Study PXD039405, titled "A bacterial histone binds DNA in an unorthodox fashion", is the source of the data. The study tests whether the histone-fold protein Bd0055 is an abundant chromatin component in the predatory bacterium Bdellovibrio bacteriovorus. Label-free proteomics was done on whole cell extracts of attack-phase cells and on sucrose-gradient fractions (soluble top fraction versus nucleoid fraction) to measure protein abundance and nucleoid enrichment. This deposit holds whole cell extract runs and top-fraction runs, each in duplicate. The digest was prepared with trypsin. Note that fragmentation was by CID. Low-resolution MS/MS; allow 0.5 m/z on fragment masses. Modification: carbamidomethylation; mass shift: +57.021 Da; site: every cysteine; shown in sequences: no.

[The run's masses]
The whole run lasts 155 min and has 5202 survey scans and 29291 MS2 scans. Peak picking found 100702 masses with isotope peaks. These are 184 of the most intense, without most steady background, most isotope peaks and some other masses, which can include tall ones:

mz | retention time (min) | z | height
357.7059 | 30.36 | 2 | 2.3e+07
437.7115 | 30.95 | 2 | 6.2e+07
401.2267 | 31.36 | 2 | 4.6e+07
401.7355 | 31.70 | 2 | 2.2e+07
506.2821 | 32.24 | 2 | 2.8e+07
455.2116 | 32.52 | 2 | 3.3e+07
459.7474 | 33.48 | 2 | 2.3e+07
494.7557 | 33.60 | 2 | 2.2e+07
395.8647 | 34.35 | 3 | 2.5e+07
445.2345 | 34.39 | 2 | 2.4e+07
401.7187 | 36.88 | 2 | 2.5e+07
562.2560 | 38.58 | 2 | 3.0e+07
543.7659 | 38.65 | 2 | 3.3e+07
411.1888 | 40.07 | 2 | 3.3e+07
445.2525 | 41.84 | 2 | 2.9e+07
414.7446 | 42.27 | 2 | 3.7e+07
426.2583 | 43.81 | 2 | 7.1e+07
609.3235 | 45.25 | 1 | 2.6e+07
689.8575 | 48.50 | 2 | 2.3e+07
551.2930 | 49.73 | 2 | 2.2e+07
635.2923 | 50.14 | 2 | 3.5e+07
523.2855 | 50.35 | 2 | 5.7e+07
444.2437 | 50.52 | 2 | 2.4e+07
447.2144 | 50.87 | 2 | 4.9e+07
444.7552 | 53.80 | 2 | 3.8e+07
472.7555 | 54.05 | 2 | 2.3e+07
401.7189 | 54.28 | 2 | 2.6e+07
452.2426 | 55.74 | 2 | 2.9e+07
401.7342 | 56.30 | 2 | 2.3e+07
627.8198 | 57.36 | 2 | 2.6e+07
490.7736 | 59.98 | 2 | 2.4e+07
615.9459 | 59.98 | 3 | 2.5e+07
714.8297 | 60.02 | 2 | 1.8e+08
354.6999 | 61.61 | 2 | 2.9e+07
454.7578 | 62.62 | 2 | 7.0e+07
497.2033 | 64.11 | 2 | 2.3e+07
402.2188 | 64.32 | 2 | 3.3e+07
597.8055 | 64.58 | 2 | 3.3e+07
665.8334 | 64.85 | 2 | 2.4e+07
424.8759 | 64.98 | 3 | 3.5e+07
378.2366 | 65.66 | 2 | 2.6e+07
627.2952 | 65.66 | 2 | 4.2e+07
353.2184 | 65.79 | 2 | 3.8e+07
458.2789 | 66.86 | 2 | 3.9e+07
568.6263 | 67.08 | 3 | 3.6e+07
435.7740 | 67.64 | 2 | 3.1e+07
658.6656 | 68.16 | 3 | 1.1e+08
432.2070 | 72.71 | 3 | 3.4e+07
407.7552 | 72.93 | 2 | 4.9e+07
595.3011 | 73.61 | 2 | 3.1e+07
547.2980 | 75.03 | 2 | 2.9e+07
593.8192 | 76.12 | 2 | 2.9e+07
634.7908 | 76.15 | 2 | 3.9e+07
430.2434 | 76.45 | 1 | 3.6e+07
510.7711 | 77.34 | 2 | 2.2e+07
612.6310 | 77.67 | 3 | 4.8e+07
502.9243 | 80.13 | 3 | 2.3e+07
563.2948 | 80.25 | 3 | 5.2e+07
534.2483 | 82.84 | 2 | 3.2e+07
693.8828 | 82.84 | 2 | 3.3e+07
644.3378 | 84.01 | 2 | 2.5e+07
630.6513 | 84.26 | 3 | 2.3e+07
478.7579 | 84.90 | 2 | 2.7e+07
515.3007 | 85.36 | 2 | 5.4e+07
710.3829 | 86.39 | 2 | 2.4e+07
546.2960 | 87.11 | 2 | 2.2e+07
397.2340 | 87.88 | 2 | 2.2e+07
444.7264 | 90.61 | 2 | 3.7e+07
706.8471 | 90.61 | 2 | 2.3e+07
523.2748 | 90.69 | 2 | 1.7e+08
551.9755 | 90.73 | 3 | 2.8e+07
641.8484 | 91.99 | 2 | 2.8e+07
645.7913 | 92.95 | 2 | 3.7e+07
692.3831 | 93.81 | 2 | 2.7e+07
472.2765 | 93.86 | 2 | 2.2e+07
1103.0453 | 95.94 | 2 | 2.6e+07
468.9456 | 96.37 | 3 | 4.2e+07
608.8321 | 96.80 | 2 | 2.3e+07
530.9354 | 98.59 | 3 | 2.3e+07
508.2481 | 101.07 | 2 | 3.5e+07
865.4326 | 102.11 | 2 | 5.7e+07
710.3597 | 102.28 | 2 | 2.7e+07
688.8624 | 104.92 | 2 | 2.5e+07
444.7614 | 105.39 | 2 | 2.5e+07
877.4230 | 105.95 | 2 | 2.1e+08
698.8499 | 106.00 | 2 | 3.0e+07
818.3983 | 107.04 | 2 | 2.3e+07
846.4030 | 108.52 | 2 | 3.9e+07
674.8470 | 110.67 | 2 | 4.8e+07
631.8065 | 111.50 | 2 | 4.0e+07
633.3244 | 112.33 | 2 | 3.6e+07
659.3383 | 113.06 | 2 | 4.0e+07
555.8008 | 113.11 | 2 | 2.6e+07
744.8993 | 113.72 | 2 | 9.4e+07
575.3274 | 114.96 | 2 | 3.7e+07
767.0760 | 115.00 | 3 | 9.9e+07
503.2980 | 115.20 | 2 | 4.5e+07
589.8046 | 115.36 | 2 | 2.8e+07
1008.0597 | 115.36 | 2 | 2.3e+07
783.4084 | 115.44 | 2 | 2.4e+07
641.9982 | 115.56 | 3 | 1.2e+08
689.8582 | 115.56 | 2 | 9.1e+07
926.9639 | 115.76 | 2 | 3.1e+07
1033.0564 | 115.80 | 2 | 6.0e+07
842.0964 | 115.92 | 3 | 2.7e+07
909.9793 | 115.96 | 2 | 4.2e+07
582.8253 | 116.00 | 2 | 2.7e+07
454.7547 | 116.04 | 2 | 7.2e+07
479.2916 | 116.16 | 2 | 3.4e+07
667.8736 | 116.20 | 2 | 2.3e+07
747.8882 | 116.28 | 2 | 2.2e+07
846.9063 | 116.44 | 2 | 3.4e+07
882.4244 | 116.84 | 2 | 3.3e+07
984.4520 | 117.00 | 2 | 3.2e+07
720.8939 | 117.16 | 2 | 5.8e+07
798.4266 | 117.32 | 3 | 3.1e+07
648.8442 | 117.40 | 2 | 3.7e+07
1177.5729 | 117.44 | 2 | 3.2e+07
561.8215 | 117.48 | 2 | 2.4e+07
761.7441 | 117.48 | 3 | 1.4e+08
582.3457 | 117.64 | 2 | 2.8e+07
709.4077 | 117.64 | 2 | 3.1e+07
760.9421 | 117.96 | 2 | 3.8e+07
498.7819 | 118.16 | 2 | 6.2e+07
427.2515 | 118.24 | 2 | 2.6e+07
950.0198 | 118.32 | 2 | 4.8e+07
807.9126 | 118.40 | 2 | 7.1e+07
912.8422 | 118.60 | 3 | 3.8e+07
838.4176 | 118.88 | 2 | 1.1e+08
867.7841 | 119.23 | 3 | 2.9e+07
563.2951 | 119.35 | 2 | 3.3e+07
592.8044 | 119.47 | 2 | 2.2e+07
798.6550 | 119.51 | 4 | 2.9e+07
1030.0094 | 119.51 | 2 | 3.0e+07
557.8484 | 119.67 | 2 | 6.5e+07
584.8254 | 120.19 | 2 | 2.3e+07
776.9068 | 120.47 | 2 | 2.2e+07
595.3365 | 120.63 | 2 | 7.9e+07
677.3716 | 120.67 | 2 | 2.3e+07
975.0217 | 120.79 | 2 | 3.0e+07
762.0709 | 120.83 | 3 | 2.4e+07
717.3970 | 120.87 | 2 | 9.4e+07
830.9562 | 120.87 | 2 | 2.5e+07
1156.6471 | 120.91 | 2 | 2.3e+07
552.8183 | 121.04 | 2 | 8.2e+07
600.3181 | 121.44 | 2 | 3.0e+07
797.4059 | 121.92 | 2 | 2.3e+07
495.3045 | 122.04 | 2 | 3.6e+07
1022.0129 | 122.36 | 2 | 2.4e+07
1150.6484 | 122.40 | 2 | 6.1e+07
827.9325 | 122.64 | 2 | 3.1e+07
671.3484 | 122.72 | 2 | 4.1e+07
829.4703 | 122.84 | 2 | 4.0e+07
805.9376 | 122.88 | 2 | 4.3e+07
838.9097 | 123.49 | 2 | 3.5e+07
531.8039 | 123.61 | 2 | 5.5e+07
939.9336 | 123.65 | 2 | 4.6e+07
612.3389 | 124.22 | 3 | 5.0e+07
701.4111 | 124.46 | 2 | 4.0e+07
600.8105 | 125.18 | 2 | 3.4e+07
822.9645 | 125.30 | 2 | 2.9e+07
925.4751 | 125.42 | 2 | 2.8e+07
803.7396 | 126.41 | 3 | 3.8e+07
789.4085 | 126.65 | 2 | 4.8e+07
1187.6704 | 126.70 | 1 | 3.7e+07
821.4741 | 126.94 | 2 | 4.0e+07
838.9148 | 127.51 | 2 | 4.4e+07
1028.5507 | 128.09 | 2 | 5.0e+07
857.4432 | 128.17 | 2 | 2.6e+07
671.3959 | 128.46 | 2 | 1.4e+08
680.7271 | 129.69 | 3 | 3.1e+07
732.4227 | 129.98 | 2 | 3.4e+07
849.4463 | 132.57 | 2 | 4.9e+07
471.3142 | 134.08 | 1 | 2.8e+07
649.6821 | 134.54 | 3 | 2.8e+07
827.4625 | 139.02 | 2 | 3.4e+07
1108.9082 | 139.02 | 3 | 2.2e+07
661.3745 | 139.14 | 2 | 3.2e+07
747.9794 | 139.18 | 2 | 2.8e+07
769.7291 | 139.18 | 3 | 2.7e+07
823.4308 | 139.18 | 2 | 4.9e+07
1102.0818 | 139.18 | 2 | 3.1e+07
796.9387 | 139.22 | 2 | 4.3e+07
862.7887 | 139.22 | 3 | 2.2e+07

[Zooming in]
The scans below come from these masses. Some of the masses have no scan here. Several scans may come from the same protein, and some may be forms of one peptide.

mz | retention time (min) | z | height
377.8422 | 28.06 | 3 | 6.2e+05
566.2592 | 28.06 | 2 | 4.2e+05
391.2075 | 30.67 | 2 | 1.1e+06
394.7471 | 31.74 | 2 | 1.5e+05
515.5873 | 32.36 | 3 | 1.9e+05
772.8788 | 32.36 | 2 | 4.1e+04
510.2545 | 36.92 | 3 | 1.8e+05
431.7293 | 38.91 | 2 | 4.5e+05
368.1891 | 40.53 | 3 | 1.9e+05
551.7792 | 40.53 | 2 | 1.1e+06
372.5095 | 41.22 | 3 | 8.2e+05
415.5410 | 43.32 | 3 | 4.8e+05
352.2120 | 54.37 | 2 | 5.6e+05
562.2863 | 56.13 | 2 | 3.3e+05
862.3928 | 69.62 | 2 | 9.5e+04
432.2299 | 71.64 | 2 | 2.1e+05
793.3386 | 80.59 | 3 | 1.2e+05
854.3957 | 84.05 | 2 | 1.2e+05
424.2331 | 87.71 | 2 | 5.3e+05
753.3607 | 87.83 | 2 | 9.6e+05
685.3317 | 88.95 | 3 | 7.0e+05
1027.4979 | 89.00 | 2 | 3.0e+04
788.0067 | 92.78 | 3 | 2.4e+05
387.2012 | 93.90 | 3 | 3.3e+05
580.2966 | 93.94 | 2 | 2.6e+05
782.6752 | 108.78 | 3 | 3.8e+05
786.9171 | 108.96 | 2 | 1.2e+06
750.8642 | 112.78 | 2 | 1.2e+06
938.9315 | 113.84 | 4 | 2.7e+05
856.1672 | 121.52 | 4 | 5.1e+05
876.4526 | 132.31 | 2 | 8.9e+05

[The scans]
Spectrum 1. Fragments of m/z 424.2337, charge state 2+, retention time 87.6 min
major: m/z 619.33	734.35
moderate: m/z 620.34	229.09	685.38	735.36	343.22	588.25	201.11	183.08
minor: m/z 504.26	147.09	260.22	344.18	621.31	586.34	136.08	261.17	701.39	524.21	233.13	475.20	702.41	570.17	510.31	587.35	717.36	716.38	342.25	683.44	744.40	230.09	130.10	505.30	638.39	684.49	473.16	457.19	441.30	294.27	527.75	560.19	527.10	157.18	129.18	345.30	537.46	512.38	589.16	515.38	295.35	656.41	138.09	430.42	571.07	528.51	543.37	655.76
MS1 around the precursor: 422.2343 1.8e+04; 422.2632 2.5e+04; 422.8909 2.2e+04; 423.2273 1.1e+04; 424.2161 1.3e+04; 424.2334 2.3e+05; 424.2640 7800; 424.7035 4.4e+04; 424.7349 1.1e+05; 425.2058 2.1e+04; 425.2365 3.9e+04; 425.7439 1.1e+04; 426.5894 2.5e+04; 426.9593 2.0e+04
Proposed peptide: LDDMLLK (confidence 80%); else IDDLMLK (confidence 20%)
Protein: Cysteine--tRNA ligase (cysS, Q6MKR7), if the peptide is right
Interpreted peaks for the first candidate: y(1)+ 147.09, a(2)+ 201.11, b(2)+ 229.09, y(2)+ 260.22, b(4)+ 475.20, y(4)+ 504.26, y(4)+ isotope 505.30, b(5)-H2O+ 570.17, b(5)-H2O+ isotope 571.07, b(5)+ 588.25, b(5)+ isotope 589.16, y(5)+ 619.33, y(5)+ isotope 620.34, b(6)-H2O+ 683.44, b(6)+ 701.39, y(6)-H2O+ 716.38, y(6)-NH3+ 717.36, y(6)+ 734.35, y(6)+ isotope 735.36

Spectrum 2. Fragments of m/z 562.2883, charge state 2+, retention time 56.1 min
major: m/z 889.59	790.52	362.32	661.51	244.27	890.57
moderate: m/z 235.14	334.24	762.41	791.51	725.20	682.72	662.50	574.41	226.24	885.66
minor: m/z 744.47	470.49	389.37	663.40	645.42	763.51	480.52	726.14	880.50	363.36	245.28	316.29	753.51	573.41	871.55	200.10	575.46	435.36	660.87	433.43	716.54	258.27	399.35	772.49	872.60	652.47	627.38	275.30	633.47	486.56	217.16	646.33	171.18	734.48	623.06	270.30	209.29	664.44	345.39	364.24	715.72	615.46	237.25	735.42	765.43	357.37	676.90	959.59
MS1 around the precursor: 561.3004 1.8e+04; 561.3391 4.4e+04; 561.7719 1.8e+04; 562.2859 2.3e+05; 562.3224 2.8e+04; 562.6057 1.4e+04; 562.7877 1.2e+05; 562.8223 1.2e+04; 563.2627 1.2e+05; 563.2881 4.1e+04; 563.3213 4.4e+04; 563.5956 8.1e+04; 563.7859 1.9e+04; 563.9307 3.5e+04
Proposed peptide: SM[Oxidation]VESLVSQK (confidence 99%)
Protein: Cysteine--tRNA ligase (cysS, Q6MKR7)
Interpreted peaks: b(2)-H2O+ 217.16, b(2)+ 235.14, y(2)-NH3+ 258.27, y(2)+ 275.30, b(3)-H2O+ 316.29, b(3)+ 334.24, y(3)+ 362.32, y(3)+ isotope 363.36, a(4)+ 435.36, y(5)+ 574.41, y(5)+ isotope 575.46, b(6)-H2O+ 645.42, b(6)-H2O+ isotope 646.33, y(6)+ 661.51, y(6)+ isotope 662.50, b(6)+ 663.40, b(6)+ isotope 664.44, a(7)+ 734.48, b(7)-H2O+ 744.47, b(7)+ 762.41, b(7)+ isotope 763.51, y(7)-H2O+ 772.49, y(7)+ 790.52, y(7)+ isotope 791.51, y(8)-H2O+ 871.55, y(8)+ 889.59, y(8)+ isotope 890.57, b(9)-H2O+ 959.59

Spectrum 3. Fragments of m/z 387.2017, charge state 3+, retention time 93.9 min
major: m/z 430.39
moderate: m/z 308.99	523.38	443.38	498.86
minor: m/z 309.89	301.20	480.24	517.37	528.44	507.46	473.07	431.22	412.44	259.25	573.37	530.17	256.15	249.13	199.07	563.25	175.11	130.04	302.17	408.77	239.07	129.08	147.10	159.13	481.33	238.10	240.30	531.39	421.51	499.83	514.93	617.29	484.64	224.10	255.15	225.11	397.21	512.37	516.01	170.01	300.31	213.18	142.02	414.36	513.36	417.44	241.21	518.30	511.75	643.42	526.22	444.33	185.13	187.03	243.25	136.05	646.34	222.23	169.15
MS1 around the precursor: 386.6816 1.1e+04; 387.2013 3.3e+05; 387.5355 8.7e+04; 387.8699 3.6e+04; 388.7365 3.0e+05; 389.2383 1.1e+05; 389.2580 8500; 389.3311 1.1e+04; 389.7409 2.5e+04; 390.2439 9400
Proposed peptide: NWLEHLGYK (confidence 99%)
Protein: Cysteine--tRNA ligase (cysS, Q6MKR7)
Interpreted peaks: y(1)-H2O+ 129.08, y(1)-NH3+ 130.04, y(1)+ 147.10, immonium W 159.13, b(2)+ 301.20, y(5)++ 308.99, y(7)++ 430.39, y(4)+ 480.24, y(4)+ isotope 481.33, b(8)++ 507.46, y(8)++ 523.38

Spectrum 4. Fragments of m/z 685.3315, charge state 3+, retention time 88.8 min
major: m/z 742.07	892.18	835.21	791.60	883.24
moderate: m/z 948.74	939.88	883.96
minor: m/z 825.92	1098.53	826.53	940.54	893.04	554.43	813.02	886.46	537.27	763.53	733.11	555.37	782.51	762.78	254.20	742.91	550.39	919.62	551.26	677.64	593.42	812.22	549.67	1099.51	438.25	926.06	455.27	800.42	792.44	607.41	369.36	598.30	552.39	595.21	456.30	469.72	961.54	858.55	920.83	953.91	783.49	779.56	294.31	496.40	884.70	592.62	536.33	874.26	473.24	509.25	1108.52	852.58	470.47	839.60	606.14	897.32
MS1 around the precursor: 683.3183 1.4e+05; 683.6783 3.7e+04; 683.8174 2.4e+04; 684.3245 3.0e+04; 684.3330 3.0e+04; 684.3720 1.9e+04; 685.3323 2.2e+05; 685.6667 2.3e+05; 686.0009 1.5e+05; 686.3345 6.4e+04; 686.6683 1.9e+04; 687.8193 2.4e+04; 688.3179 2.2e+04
Proposed peptide: GTLNSVEVRPDSSSEMAFK (confidence 99%)
Protein: Elongation factor G 1 (fusA1, Q6MJ13)
Interpreted peaks: b(3)-H2O+ 254.20, y(2)+ 294.31, b(5)+ 473.24, y(4)+ 496.40, y(13)++ 742.07, y(14)++ 791.60, b(8)+ 800.42, y(15)-H2O++ 825.92, y(15)++ 835.21, y(8)+ 886.46, y(16)++ 892.18, y(17)-H2O++ or y(17)-NH3++ 939.88, y(17)++ 948.74, y(10)+ 1098.53, y(10)+ isotope 1099.51

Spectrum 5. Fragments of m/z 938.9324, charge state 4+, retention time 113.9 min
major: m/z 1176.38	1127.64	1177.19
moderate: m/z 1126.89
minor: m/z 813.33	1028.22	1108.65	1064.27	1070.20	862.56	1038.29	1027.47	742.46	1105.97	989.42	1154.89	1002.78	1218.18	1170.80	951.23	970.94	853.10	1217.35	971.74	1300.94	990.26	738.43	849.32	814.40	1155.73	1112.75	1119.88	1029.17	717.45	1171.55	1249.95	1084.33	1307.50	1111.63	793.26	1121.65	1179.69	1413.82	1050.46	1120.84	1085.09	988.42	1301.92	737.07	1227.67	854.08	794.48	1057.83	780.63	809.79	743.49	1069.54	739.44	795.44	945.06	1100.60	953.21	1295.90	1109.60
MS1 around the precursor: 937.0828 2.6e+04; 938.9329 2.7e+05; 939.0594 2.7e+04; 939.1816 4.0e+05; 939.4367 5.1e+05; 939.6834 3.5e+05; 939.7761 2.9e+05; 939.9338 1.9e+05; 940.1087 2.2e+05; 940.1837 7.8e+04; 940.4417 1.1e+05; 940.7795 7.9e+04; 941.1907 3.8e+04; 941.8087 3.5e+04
Proposed peptide: NLFGDQIDIHGGGM[Oxidation]DLIFPHHENEIAQSEGCTGK (confidence 90%)
Protein: Cysteine--tRNA ligase (cysS, Q6MKR7)
Interpreted peaks: y(7)+ 738.43, y(7)+ isotope 739.44, y(17)++ 970.94, y(10)+ 1050.46, y(31)+++ 1126.89

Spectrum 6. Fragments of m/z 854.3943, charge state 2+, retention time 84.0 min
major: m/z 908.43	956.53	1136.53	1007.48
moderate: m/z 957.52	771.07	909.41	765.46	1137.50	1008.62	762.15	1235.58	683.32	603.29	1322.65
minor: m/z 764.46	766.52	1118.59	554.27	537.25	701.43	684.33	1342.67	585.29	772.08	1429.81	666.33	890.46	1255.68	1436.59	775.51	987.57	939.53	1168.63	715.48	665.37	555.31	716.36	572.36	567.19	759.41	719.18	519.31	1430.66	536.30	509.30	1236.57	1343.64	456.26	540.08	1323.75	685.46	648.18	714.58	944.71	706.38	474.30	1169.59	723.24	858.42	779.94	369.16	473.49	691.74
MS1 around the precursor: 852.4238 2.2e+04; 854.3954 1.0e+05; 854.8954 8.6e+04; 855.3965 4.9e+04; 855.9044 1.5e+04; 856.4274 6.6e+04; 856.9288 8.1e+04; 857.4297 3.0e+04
Proposed peptide: GTLNSVEVRPDSSSEM (confidence 99%)
Protein: Elongation factor G 1 (fusA1, Q6MJ13)
Interpreted peaks: b(4)-NH3+ 369.16, b(5)-NH3+ 456.26, y(5)+ 540.08, b(6)-H2O+ 554.27, b(6)+ 572.36, b(7)-H2O+ 683.32, b(7)+ 701.43, b(15)-H2O++ 771.07, y(14)++ 775.51, y(8)-H2O+ 890.46, y(8)+ 908.43, y(8)+ isotope 909.41, b(9)-NH3+ 939.53, b(9)+ 956.53, b(9)+ isotope 957.52, y(9)+ 1007.48, y(9)+ isotope 1008.62, y(10)-H2O+ 1118.59, y(10)+ 1136.53, y(10)+ isotope 1137.50, b(11)+ 1168.63, b(11)+ isotope 1169.59, y(11)+ 1235.58, y(11)+ isotope 1236.57, b(12)+ 1255.68, y(12)+ 1322.65, y(12)+ isotope 1323.75, b(13)+ 1342.67, b(13)+ isotope 1343.64, b(14)+ 1429.81, b(14)+ isotope 1430.66, y(13)+ 1436.59

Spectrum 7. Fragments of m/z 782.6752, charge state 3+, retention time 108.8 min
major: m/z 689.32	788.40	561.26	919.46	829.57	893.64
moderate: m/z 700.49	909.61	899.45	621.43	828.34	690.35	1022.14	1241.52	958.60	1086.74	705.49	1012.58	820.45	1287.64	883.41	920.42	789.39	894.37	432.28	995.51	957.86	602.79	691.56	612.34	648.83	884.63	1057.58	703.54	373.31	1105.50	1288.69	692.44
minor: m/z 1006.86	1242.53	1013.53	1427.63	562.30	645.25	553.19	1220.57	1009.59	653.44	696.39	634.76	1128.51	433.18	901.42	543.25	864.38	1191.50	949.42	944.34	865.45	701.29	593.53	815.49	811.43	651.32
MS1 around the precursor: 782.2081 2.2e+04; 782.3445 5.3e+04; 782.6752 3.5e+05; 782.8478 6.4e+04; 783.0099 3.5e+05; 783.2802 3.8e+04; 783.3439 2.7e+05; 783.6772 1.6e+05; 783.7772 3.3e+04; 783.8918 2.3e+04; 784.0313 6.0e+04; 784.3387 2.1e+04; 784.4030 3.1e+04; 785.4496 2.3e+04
Proposed peptide: IGEVHDGDATMDWMVQEQER (confidence 99%)
Protein: Elongation factor G 1 (fusA1, Q6MJ13)
Interpreted peaks: y(3)+ 432.28, y(4)-H2O+ 543.25, y(4)+ 561.26, y(4)+ isotope 562.30, b(12)-H2O++ 612.34, b(12)++ 621.43, b(6)+ 651.32, y(5)+ 689.32, b(13)-H2O++ 705.49, y(6)+ 788.40, y(6)+ isotope 789.39, b(15)++ 829.57, b(16)++ 893.64, b(9)+ 894.37, y(7)-H2O+ 901.42, y(7)+ 919.46, y(7)+ isotope 920.42, b(17)++ 957.86, b(10)+ 995.51, b(18)++ 1022.14, b(19)++ 1086.74, y(8)+ 1105.50, y(9)+ 1220.57, b(12)+ 1241.52, b(12)+ isotope 1242.53, b(13)+ 1427.63

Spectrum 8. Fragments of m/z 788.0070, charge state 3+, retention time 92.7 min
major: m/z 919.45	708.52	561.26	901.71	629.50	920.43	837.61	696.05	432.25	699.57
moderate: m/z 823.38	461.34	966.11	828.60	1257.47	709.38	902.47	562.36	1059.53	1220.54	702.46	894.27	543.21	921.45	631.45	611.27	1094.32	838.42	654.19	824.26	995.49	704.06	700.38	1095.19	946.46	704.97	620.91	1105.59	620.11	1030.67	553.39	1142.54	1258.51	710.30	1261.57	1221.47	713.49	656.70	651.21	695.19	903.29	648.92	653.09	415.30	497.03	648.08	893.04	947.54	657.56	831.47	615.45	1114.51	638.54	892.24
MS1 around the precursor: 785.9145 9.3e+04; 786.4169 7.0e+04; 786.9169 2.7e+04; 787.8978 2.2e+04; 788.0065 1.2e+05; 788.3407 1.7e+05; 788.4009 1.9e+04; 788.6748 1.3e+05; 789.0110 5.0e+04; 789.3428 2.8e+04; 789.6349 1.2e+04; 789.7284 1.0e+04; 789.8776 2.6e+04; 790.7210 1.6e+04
Compared with scan 7, this peptide measures about 16.00 Da heavier. Recurring here: that scan's b(10)+, y(3)+, y(4)+, y(7)+, y(8)+ and y(9)+. Shifted by that mass, divided by the ion's charge: that scan's b(12)+ to 1257.47, b(12)++ to 629.50, b(15)++ to 837.61, b(16)++ to 901.71, b(17)++ to 966.11.
Proposed peptide: IGEVHDGDATM[Oxidation]DWMVQEQER (confidence 99%)
Protein: Elongation factor G 1 (fusA1, Q6MJ13)
Interpreted peaks: y(3)+ 432.25, y(4)-H2O+ 543.21, y(8)++ 553.39, y(4)+ 561.26, y(4)+ isotope 562.36, b(12)++ 629.50, b(7)+ 708.52, b(7)+ isotope 709.38, b(13)-H2O++ 713.49, b(8)+ 823.38, b(8)+ isotope 824.26, b(15)++ 837.61, b(16)++ 901.71, y(7)+ 919.45, y(7)+ isotope 920.43, b(17)++ 966.11, b(10)+ 995.49, y(8)+ 1105.59, b(11)+ 1142.54, y(9)+ 1220.54, y(9)+ isotope 1221.47, b(12)+ 1257.47, b(12)+ isotope 1258.51

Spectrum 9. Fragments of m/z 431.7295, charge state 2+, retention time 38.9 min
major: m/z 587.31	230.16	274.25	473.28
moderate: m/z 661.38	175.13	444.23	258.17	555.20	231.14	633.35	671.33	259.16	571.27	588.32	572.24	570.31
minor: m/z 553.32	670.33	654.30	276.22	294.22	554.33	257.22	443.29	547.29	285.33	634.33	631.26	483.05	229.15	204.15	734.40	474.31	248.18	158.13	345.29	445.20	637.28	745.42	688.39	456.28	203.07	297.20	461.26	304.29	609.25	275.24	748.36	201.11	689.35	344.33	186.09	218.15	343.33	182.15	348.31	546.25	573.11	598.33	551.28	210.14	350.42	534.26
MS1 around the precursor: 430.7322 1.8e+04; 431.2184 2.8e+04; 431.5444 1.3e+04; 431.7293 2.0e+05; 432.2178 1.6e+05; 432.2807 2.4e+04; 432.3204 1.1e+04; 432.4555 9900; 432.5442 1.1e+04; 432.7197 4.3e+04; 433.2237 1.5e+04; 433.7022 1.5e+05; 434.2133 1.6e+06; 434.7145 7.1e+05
Proposed peptide: QFNAQVR (confidence 95%)
Protein: Cysteine--tRNA ligase (cysS, Q6MKR7)
Interpreted peaks: y(1)-NH3+ 158.13, y(1)+ 175.13, a(2)+ 248.18, y(2)-NH3+ 257.22, b(2)-H2O+ 258.17, y(2)+ 274.25, b(2)+ 276.22, b(4)-H2O+ 443.29, b(4)-NH3+ 444.23, b(4)-NH3+ isotope 445.20, y(4)-NH3+ 456.28, b(4)+ 461.26, y(4)+ 473.28, y(4)+ isotope 474.31, y(5)-NH3+ 570.31, b(5)-H2O+ 571.27, y(5)+ 587.31, y(5)+ isotope 588.32, b(6)-H2O+ 670.33, b(6)-NH3+ 671.33, b(6)+ 688.39, y(6)+ 734.40

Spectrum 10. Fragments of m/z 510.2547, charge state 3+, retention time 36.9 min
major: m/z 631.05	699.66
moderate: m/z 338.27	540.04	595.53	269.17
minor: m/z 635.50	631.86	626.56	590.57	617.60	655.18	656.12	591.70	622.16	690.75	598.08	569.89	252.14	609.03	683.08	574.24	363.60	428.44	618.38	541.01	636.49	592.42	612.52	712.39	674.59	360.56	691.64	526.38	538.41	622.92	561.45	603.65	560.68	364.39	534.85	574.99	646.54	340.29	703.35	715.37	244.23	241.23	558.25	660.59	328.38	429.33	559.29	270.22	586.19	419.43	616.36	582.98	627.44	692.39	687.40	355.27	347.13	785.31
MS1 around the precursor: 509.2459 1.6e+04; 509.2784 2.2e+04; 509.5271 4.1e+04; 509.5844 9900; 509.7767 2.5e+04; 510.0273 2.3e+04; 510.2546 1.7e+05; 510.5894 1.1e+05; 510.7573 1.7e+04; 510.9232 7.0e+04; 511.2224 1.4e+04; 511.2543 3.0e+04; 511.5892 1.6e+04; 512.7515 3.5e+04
Proposed peptide: MHANSREEINSLK (confidence 99%)
Protein: Elongation factor G 1 (fusA1, Q6MJ13)
Interpreted peaks: b(2)+ 269.17, y(9)++ 538.41, y(5)+ 574.24, y(10)++ 595.53, y(11)++ 631.05, b(11)++ 635.50, y(12)++ 699.66

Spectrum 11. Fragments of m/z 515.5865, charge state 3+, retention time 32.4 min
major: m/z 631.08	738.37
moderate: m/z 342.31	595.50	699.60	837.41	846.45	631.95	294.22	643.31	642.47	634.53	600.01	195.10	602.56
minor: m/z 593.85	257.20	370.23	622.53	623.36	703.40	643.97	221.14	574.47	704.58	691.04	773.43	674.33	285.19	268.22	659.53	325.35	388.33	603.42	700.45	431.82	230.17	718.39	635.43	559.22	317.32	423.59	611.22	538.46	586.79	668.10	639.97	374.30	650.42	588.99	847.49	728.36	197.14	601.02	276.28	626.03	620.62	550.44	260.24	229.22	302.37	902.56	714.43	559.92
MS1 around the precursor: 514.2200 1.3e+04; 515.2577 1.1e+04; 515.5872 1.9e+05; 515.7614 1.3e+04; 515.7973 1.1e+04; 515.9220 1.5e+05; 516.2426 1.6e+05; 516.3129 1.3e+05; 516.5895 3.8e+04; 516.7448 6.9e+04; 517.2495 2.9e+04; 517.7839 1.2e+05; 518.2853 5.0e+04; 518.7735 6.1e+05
Against scan 10, this peptide measures about 16.00 Da heavier. Shared peaks include scan 10's y(5)+, y(9)++, y(10)++, y(11)++ and y(12)++. Moved by the same mass, divided by the ion's charge: scan 10's b(2)+ to 285.19, b(11)++ to 643.31.
Proposed peptide: M[Oxidation]HANSREEINSLK (confidence 99%)
Protein: Elongation factor G 1 (fusA1, Q6MJ13)
Interpreted peaks: a(2)+ 257.20, y(2)+ 260.24, b(2)+ 285.19, y(9)++ 538.46, y(5)+ 574.47, y(10)++ 595.50, b(10)++ 600.01, y(11)++ 631.08, b(11)-H2O++ 634.53, b(11)++ 643.31, y(12)++ 699.60, y(6)+ 703.40

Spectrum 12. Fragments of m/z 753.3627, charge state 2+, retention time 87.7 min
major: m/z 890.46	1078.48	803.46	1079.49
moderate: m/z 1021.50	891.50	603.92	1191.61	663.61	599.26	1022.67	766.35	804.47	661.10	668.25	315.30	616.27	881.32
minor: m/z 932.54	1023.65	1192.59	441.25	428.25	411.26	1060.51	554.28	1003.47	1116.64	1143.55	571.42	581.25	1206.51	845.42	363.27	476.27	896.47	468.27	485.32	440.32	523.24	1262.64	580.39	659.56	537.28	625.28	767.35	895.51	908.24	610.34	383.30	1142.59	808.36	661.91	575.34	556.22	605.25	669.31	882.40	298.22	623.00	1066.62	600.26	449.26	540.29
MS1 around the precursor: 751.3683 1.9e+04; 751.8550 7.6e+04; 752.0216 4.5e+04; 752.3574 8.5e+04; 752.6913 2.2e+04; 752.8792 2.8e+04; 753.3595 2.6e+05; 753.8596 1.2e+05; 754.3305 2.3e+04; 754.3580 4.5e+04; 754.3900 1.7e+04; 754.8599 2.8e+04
Proposed peptide: ANELGMSPTELSEK (confidence 99%)
Protein: Cysteine--tRNA ligase (cysS, Q6MKR7)
Interpreted peaks: b(3)-NH3+ 298.22, b(3)+ 315.30, y(3)+ 363.27, b(4)-NH3+ 411.26, b(4)+ 428.25, b(5)-NH3+ 468.27, y(4)+ 476.27, b(5)+ 485.32, b(6)-NH3+ 599.26, b(6)-NH3+ isotope 600.26, y(5)+ 605.25, b(6)+ 616.27, y(12)++ 661.10, y(7)+ 803.46, y(7)+ isotope 804.47, y(8)+ 890.46, y(8)+ isotope 891.50, y(9)-H2O+ 1003.47, y(9)+ 1021.50, y(9)+ isotope 1022.67, y(10)-H2O+ 1060.51, y(10)+ 1078.48, y(10)+ isotope 1079.49, b(11)+ 1143.55, y(11)+ 1191.61, y(11)+ isotope 1192.59

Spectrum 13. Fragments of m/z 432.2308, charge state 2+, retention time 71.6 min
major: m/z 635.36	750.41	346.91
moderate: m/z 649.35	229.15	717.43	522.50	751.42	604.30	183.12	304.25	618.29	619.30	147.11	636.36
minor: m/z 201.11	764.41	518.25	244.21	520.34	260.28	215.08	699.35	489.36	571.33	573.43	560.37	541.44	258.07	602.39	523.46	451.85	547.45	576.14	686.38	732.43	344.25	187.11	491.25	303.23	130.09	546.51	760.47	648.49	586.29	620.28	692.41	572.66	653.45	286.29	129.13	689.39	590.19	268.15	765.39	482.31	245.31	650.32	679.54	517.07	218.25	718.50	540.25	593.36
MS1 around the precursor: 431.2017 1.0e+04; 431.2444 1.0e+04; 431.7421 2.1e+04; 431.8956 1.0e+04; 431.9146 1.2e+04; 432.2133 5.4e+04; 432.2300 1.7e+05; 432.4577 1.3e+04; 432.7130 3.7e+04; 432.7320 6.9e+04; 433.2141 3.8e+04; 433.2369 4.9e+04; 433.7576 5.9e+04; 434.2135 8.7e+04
Proposed peptide: LDDM[Oxidation]LLK (confidence 90%); else IDDLM[Oxidation]LK (confidence 10%)
Protein: Cysteine--tRNA ligase (cysS, Q6MKR7)
Interpreted peaks for the first candidate: y(1)-H2O+ 129.13, y(1)-NH3+ 130.09, y(1)+ 147.11, a(2)+ 201.11, b(2)+ 229.15, y(2)+ 260.28, b(3)+ 344.25, b(4)+ 491.25, y(4)+ 520.34, b(5)-H2O+ 586.29, b(5)+ 604.30, y(5)-NH3+ 618.29, y(5)+ 635.36, y(5)+ isotope 636.36, a(6)+ 689.39, b(6)-H2O+ 699.35, b(6)+ 717.43, b(6)+ isotope 718.50, y(6)-H2O+ 732.43, y(6)+ 750.41, y(6)+ isotope 751.42

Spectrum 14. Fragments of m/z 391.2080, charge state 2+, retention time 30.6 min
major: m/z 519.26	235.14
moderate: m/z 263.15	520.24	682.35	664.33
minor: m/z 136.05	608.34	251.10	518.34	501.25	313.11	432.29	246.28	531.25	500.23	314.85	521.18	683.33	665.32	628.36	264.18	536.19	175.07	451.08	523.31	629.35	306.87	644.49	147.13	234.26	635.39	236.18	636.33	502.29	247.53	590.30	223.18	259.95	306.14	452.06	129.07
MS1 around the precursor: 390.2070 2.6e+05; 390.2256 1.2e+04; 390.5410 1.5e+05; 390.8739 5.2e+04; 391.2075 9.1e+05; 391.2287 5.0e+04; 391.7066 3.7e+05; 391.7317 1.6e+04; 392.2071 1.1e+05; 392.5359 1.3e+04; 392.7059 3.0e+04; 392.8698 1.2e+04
Proposed peptide: VYSGEVK (confidence 98%)
Protein: Elongation factor G 1 (fusA1, Q6MJ13)
Interpreted peaks: immonium Y 136.05, a(2)+ 235.14, y(2)+ 246.28, y(5)-H2O++ 251.10, b(2)+ 263.15, y(4)+ 432.29, y(5)-H2O+ 501.25, b(5)-H2O+ 518.34, y(5)+ 519.26, y(5)+ isotope 520.24, b(5)+ 536.19, y(6)-H2O+ 664.33, y(6)+ 682.35, y(6)+ isotope 683.33

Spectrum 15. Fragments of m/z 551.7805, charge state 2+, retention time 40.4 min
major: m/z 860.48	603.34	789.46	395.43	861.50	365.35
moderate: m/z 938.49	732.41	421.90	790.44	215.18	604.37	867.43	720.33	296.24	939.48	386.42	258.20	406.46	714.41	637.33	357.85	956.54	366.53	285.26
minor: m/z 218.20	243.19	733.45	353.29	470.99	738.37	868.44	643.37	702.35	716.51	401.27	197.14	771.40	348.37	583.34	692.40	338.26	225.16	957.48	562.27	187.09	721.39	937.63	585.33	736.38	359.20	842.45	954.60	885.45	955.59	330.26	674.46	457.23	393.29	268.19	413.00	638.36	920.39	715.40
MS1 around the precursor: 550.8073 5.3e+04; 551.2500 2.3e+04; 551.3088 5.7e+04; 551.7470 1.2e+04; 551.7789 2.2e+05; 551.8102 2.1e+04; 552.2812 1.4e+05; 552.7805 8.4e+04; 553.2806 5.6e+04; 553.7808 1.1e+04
Proposed peptide: EIAGETHFAK (confidence 99%)
Protein: Elongation factor G 1 (fusA1, Q6MJ13)
Interpreted peaks: a(2)+ 215.18, y(2)+ 218.20, b(2)-H2O+ 225.16, b(2)+ 243.19, b(3)-H2O+ 296.24, b(4)-H2O+ 353.29, y(6)-H2O++ 357.85, y(3)+ 365.35, y(3)+ isotope 366.53, y(7)-H2O++ 386.42, y(7)++ 395.43, y(8)-H2O++ 421.90, b(6)-H2O+ 583.34, y(5)-H2O+ 585.33, y(5)+ 603.34, y(5)+ isotope 604.37, y(6)-H2O+ 714.41, b(7)-H2O+ 720.33, b(7)-H2O+ isotope 721.39, y(6)+ 732.41, y(6)+ isotope 733.45, b(7)+ 738.37, y(7)-H2O+ 771.40, y(7)+ 789.46, y(7)+ isotope 790.44, y(8)-H2O+ 842.45, y(8)+ 860.48, y(8)+ isotope 861.50, b(8)-H2O+ 867.43, b(8)-H2O+ isotope 868.44, b(8)+ 885.45, b(9)-H2O+ 938.49, b(9)-H2O+ isotope 939.48, b(9)+ 956.54, b(9)+ isotope 957.48

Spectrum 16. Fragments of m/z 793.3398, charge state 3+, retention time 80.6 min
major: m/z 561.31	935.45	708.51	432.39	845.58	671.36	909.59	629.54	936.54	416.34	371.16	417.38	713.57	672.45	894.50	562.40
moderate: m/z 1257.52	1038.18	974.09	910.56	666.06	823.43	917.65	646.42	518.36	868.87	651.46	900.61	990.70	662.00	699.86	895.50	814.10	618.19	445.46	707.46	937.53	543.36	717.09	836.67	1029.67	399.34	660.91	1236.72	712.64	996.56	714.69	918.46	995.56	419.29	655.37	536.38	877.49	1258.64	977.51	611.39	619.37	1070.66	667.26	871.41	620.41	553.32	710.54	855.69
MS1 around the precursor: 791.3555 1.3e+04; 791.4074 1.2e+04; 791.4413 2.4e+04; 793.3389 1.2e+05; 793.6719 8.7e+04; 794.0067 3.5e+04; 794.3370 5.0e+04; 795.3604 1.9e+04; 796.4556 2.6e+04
Compared with scan 8, this peptide measures about 16.00 Da heavier. Recurring here: that scan's b(7)+, b(8)+, b(10)+, b(12)+, b(12)++, y(3)+ and y(4)+. Shifted by that mass, divided by the ion's charge: scan 8's b(15)++ to 845.58, b(16)++ to 909.59, b(17)++ to 974.09, y(7)+ to 935.45, y(9)+ to 1236.72.
Proposed peptide: IGEVHDGDATM[Oxidation]DWM[Oxidation]VQEQER (confidence 99%)
Protein: Elongation factor G 1 (fusA1, Q6MJ13)
Interpreted peaks: b(4)+ 399.34, y(3)+ 432.39, b(5)-H2O+ 518.36, b(5)+ 536.38, y(4)-H2O+ 543.36, y(4)+ 561.31, y(4)+ isotope 562.40, b(12)++ 629.54, b(6)+ 651.46, y(5)-H2O+ 671.36, b(7)+ 708.51, b(13)-H2O++ 713.57, b(8)+ 823.43, b(15)++ 845.58, b(9)+ 894.50, b(9)+ isotope 895.50, b(16)-H2O++ 900.61, b(16)++ 909.59, y(7)+ 935.45, y(7)+ isotope 936.54, b(17)++ 974.09, b(10)-H2O+ 977.51, y(16)++ 990.70, b(10)+ 995.56, b(18)++ 1038.18, y(9)+ 1236.72, b(12)+ 1257.52, b(12)+ isotope 1258.64

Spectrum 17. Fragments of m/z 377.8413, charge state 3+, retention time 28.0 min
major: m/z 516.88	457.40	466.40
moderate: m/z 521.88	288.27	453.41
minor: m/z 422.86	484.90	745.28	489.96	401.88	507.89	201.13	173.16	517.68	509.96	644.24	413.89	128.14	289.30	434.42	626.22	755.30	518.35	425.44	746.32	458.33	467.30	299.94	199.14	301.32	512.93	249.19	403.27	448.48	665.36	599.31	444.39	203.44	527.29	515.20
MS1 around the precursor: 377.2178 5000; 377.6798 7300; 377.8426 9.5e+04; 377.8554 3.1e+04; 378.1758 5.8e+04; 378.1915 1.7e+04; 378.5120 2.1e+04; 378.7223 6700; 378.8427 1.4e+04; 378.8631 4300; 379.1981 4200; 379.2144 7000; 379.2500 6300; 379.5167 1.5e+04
Proposed peptide: VTEHM[Oxidation]DDIR (confidence 99%)
Protein: Cysteine--tRNA ligase (cysS, Q6MKR7)
Interpreted peaks: a(2)+ 173.16, b(2)+ 201.13, y(2)+ 288.27, y(6)++ 401.88, b(7)-H2O++ 413.89, b(7)++ 422.86, y(7)-H2O++ 457.40, y(7)++ 466.40, y(8)-H2O++ 507.89, y(8)++ 516.88, y(4)+ 518.35

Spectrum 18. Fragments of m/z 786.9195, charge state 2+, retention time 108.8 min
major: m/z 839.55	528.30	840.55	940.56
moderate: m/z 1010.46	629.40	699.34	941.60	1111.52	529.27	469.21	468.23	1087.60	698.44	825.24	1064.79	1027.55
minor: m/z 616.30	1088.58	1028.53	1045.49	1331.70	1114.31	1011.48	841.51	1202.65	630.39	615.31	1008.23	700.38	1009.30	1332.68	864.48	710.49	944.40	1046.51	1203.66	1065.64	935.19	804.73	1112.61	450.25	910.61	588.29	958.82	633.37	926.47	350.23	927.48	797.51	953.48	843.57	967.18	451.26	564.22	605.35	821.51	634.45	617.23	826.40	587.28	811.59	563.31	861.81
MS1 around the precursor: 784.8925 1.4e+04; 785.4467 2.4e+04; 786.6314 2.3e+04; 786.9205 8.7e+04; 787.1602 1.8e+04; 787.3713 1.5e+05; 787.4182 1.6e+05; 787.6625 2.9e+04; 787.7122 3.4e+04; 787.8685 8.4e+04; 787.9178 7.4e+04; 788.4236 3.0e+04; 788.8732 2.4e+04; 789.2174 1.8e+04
Proposed peptide: QLEDFTPLTPGQVK (confidence 99%)
Protein: Cysteine--tRNA ligase (cysS, Q6MKR7)
Interpreted peaks: b(4)-H2O+ 468.23, b(4)-NH3+ 469.21, y(5)+ 528.30, y(5)+ isotope 529.27, a(5)+ 605.35, b(5)-H2O+ 615.31, b(5)-NH3+ 616.30, b(5)-NH3+ isotope 617.23, y(6)+ 629.40, y(6)+ isotope 630.39, b(5)+ 633.37, y(8)-H2O+ 821.51, y(8)+ 839.55, y(8)+ isotope 840.55, b(8)-H2O+ 926.47, y(9)+ 940.56, y(9)+ isotope 941.60, b(8)+ 944.40, b(9)-H2O+ 1027.55, b(9)+ 1045.49, b(9)+ isotope 1046.51, y(10)+ 1087.60, y(10)+ isotope 1088.58, y(11)+ 1202.65, y(11)+ isotope 1203.66, y(12)+ 1331.70, y(12)+ isotope 1332.68

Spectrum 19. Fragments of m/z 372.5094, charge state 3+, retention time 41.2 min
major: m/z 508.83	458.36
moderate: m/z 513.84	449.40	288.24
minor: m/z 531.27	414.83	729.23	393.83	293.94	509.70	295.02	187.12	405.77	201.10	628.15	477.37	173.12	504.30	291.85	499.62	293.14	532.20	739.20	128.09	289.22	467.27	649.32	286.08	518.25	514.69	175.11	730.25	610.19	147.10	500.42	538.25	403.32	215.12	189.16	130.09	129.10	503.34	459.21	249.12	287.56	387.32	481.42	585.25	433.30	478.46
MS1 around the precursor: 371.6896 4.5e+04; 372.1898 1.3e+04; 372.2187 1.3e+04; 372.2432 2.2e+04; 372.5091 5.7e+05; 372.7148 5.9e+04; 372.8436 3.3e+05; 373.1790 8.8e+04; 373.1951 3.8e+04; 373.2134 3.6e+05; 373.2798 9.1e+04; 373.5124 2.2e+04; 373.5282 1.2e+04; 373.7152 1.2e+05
Relative to scan 17, the neutral mass is about 16.00 Da lighter. Shared peaks include scan 17's b(2)+ and y(2)+. Shifted by that mass, divided by the ion's charge: scan 17's b(7)++ to 414.83, y(6)++ to 393.83, y(7)++ to 458.36, y(8)++ to 508.83.
Proposed peptide: VTEHMDDIR (confidence 99%)
Protein: Cysteine--tRNA ligase (cysS, Q6MKR7)
Interpreted peaks: a(2)+ 173.12, b(2)+ 201.10, y(2)+ 288.24, y(6)++ 393.83, b(7)++ 414.83, y(7)++ 458.36, y(8)++ 508.83

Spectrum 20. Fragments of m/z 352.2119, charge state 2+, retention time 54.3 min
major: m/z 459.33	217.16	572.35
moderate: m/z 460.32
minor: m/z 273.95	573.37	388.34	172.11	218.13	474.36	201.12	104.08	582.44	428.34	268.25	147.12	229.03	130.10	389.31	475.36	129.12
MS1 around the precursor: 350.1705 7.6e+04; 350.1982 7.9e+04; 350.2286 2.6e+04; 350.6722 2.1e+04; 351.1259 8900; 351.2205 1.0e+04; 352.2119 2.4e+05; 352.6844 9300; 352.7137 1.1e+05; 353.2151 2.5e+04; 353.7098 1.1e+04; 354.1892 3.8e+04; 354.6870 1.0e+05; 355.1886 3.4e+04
Proposed peptide: MLAGLAK (confidence 95%)
Protein: Elongation factor G 1 (fusA1, Q6MJ13)
Interpreted peaks: y(1)-H2O+ 129.12, y(1)+ 147.12, y(2)-NH3+ 201.12, a(2)+ 217.16, y(2)+ 218.13, y(4)+ 388.34, y(4)+ isotope 389.31, y(5)+ 459.33, y(5)+ isotope 460.32, y(6)+ 572.35, y(6)+ isotope 573.37

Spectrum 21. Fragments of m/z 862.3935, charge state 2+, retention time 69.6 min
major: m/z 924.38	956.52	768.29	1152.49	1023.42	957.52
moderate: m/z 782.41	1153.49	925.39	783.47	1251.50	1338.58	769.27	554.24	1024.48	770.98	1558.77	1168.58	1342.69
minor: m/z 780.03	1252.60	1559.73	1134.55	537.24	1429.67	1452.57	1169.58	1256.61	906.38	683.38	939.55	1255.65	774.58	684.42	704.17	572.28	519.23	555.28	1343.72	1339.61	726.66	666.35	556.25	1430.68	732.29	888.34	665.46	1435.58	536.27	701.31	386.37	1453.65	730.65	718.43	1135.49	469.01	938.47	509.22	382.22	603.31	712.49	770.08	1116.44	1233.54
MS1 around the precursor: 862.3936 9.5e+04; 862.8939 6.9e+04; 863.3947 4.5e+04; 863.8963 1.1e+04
Relative to scan 6, this peptide measures about 16.00 Da heavier. Shared peaks include scan 6's b(6)+, b(7)+, b(9)+, b(11)+, b(12)+, b(13)+ and b(14)+. Shifted by that mass: scan 6's y(8)+ to 924.38, y(9)+ to 1023.42, y(10)+ to 1152.49, y(11)+ to 1251.50, y(12)+ to 1338.58.
Proposed peptide: GTLNSVEVRPDSSSEM[Oxidation] (confidence 99%)
Protein: Elongation factor G 1 (fusA1, Q6MJ13)
Interpreted peaks: y(3)+ 382.22, y(4)+ 469.01, b(6)-H2O+ 554.24, b(6)+ 572.28, b(7)-H2O+ 683.38, b(7)+ 701.31, y(7)+ 768.29, y(7)+ isotope 769.27, b(15)-H2O++ 770.98, b(15)++ 780.03, b(8)-H2O+ 782.41, y(8)-H2O+ 906.38, y(8)+ 924.38, y(8)+ isotope 925.39, b(9)-H2O+ 938.47, b(9)-NH3+ 939.55, b(9)+ 956.52, b(9)+ isotope 957.52, y(9)+ 1023.42, y(9)+ isotope 1024.48, y(10)-H2O+ 1134.55, y(10)+ 1152.49, y(10)+ isotope 1153.49, b(11)+ 1168.58, b(11)+ isotope 1169.58, y(11)-H2O+ 1233.54, y(11)+ 1251.50, y(11)+ isotope 1252.60, b(12)+ 1255.65, y(12)+ 1338.58, y(12)+ isotope 1339.61, b(13)+ 1342.69, b(13)+ isotope 1343.72, b(14)+ 1429.67, b(14)+ isotope 1430.68, y(13)-NH3+ 1435.58, y(13)+ 1452.57, y(13)+ isotope 1453.65, b(15)+ 1558.77, b(15)+ isotope 1559.73

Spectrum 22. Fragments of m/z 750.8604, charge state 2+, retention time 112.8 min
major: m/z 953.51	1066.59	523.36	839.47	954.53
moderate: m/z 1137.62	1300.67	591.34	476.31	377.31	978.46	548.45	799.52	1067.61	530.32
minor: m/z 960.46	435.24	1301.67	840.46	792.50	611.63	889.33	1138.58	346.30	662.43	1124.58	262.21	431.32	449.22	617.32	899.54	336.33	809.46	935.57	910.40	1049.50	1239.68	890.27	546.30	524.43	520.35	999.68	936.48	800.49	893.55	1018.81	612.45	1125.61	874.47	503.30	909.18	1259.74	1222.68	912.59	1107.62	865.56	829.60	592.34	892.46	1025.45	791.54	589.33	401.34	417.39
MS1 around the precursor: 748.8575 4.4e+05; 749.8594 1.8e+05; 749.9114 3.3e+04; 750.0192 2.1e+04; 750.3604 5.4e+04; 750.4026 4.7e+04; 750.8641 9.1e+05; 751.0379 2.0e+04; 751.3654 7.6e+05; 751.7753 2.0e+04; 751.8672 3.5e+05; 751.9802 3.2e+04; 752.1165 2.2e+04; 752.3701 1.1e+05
Proposed peptide: VTYALNFTDVDDK (confidence 90%)
Protein: Cysteine--tRNA ligase (cysS, Q6MKR7)
Interpreted peaks: y(2)+ 262.21, a(3)+ 336.33, b(3)-H2O+ 346.30, y(3)+ 377.31, b(4)-H2O+ 417.39, b(4)+ 435.24, y(4)+ 476.31, a(5)+ 520.35, b(5)-H2O+ 530.32, b(5)+ 548.45, y(5)+ 591.34, y(5)+ isotope 592.34, b(6)+ 662.43, b(7)-H2O+ 791.54, b(7)-NH3+ 792.50, b(7)+ 809.46, y(7)+ 839.47, y(7)+ isotope 840.46, b(8)-H2O+ 892.46, b(8)-NH3+ 893.55, b(8)+ 910.40, y(8)-H2O+ 935.57, y(8)+ 953.51, y(8)+ isotope 954.53, b(9)+ 1025.45, y(9)-NH3+ 1049.50, y(9)+ 1066.59, y(9)+ isotope 1067.61, b(10)-NH3+ 1107.62, b(10)+ 1124.58, b(10)+ isotope 1125.61, y(10)+ 1137.62, y(10)+ isotope 1138.58, b(11)-NH3+ 1222.68, b(11)+ 1239.68, y(11)+ 1300.67, y(11)+ isotope 1301.67

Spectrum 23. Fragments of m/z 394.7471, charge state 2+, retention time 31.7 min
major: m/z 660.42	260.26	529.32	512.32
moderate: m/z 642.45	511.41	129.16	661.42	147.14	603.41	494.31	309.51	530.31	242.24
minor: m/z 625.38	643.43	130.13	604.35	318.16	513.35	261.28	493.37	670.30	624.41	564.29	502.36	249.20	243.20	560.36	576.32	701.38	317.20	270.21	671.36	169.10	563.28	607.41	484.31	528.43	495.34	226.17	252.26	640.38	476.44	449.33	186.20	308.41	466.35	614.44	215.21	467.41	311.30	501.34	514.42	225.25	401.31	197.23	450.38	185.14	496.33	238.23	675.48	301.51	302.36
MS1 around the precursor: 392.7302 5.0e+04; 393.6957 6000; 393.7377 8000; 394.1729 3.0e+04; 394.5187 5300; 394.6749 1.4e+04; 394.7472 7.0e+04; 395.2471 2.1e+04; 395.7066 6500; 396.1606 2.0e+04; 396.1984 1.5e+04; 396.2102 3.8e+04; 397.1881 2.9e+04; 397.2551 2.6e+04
Proposed peptide: KGTLELK (confidence 98%)
Protein: Elongation factor G 1 (fusA1, Q6MJ13)
Interpreted peaks: y(1)-H2O+ 129.16, y(1)+ 147.14, b(2)-NH3+ 169.10, b(2)+ 186.20, y(2)-H2O+ 242.24, y(2)+ 260.26, b(3)-NH3+ 270.21, y(4)-H2O+ 484.31, a(5)+ 501.34, y(4)+ 502.36, b(5)-H2O+ 511.41, b(5)-NH3+ 512.32, b(5)-NH3+ isotope 513.35, b(5)+ 529.32, b(5)+ isotope 530.31, y(5)+ 603.41, a(6)+ 614.44, b(6)-H2O+ 624.41, b(6)-NH3+ 625.38, b(6)+ 642.45, y(6)+ 660.42, y(6)+ isotope 661.42

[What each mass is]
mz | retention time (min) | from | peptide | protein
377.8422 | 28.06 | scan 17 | VTEHM[Oxidation]DDIR | cysS
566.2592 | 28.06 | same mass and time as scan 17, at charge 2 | VTEHM[Oxidation]DDIR | cysS
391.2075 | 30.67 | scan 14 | VYSGEVK | fusA1
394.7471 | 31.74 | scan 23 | KGTLELK | fusA1
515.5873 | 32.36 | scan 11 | M[Oxidation]HANSREEINSLK | fusA1
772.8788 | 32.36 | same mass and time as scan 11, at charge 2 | M[Oxidation]HANSREEINSLK | fusA1
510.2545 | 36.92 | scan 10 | MHANSREEINSLK | fusA1
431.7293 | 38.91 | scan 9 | QFNAQVR | cysS
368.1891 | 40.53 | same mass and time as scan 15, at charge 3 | EIAGETHFAK | fusA1
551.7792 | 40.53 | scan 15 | EIAGETHFAK | fusA1
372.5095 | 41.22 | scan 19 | VTEHMDDIR | cysS
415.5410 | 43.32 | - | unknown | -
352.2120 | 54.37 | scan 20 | MLAGLAK | fusA1
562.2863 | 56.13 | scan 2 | SM[Oxidation]VESLVSQK | cysS
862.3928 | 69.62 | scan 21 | GTLNSVEVRPDSSSEM[Oxidation] | fusA1
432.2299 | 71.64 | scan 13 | LDDM[Oxidation]LLK | cysS
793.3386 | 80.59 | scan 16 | IGEVHDGDATM[Oxidation]DWM[Oxidation]VQEQER | fusA1
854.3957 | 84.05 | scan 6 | GTLNSVEVRPDSSSEM | fusA1
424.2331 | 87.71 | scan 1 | LDDMLLK (uncertain) | cysS, if the peptide is right
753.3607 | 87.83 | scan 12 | ANELGMSPTELSEK | cysS
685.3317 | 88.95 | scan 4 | GTLNSVEVRPDSSSEMAFK | fusA1
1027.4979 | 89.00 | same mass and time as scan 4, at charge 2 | GTLNSVEVRPDSSSEMAFK | fusA1
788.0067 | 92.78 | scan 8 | IGEVHDGDATM[Oxidation]DWMVQEQER | fusA1
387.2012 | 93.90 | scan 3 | NWLEHLGYK | cysS
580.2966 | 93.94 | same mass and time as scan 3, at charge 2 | NWLEHLGYK | cysS
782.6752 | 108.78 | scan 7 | IGEVHDGDATMDWMVQEQER | fusA1
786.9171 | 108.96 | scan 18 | QLEDFTPLTPGQVK | cysS
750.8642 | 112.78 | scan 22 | VTYALNFTDVDDK | cysS
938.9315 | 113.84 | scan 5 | NLFGDQIDIHGGGM[Oxidation]DLIFPHHENEIAQSEGCTGK | cysS
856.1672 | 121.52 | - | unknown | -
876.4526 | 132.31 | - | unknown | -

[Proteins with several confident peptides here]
- Scans 2, 3, 5, 9, 12, 13, 17, 18, 19 and 22: 9 peptides of Cysteine--tRNA ligase (cysS, Q6MKR7). These scans cover residues 11-24, 52-73, 78-91, 114-132, 214-247, 374-380 and 421-427 of its 482 residues. Scan 1 may belong here too.
- Scans 4, 6, 7, 8, 10, 11, 14, 15, 16, 20, 21 and 23: 8 peptides of Elongation factor G 1 (fusA1, Q6MJ13). These scans cover residues 45-64, 252-258, 336-342, 364-376, 429-435, 505-514 and 571-589 of its 701 residues.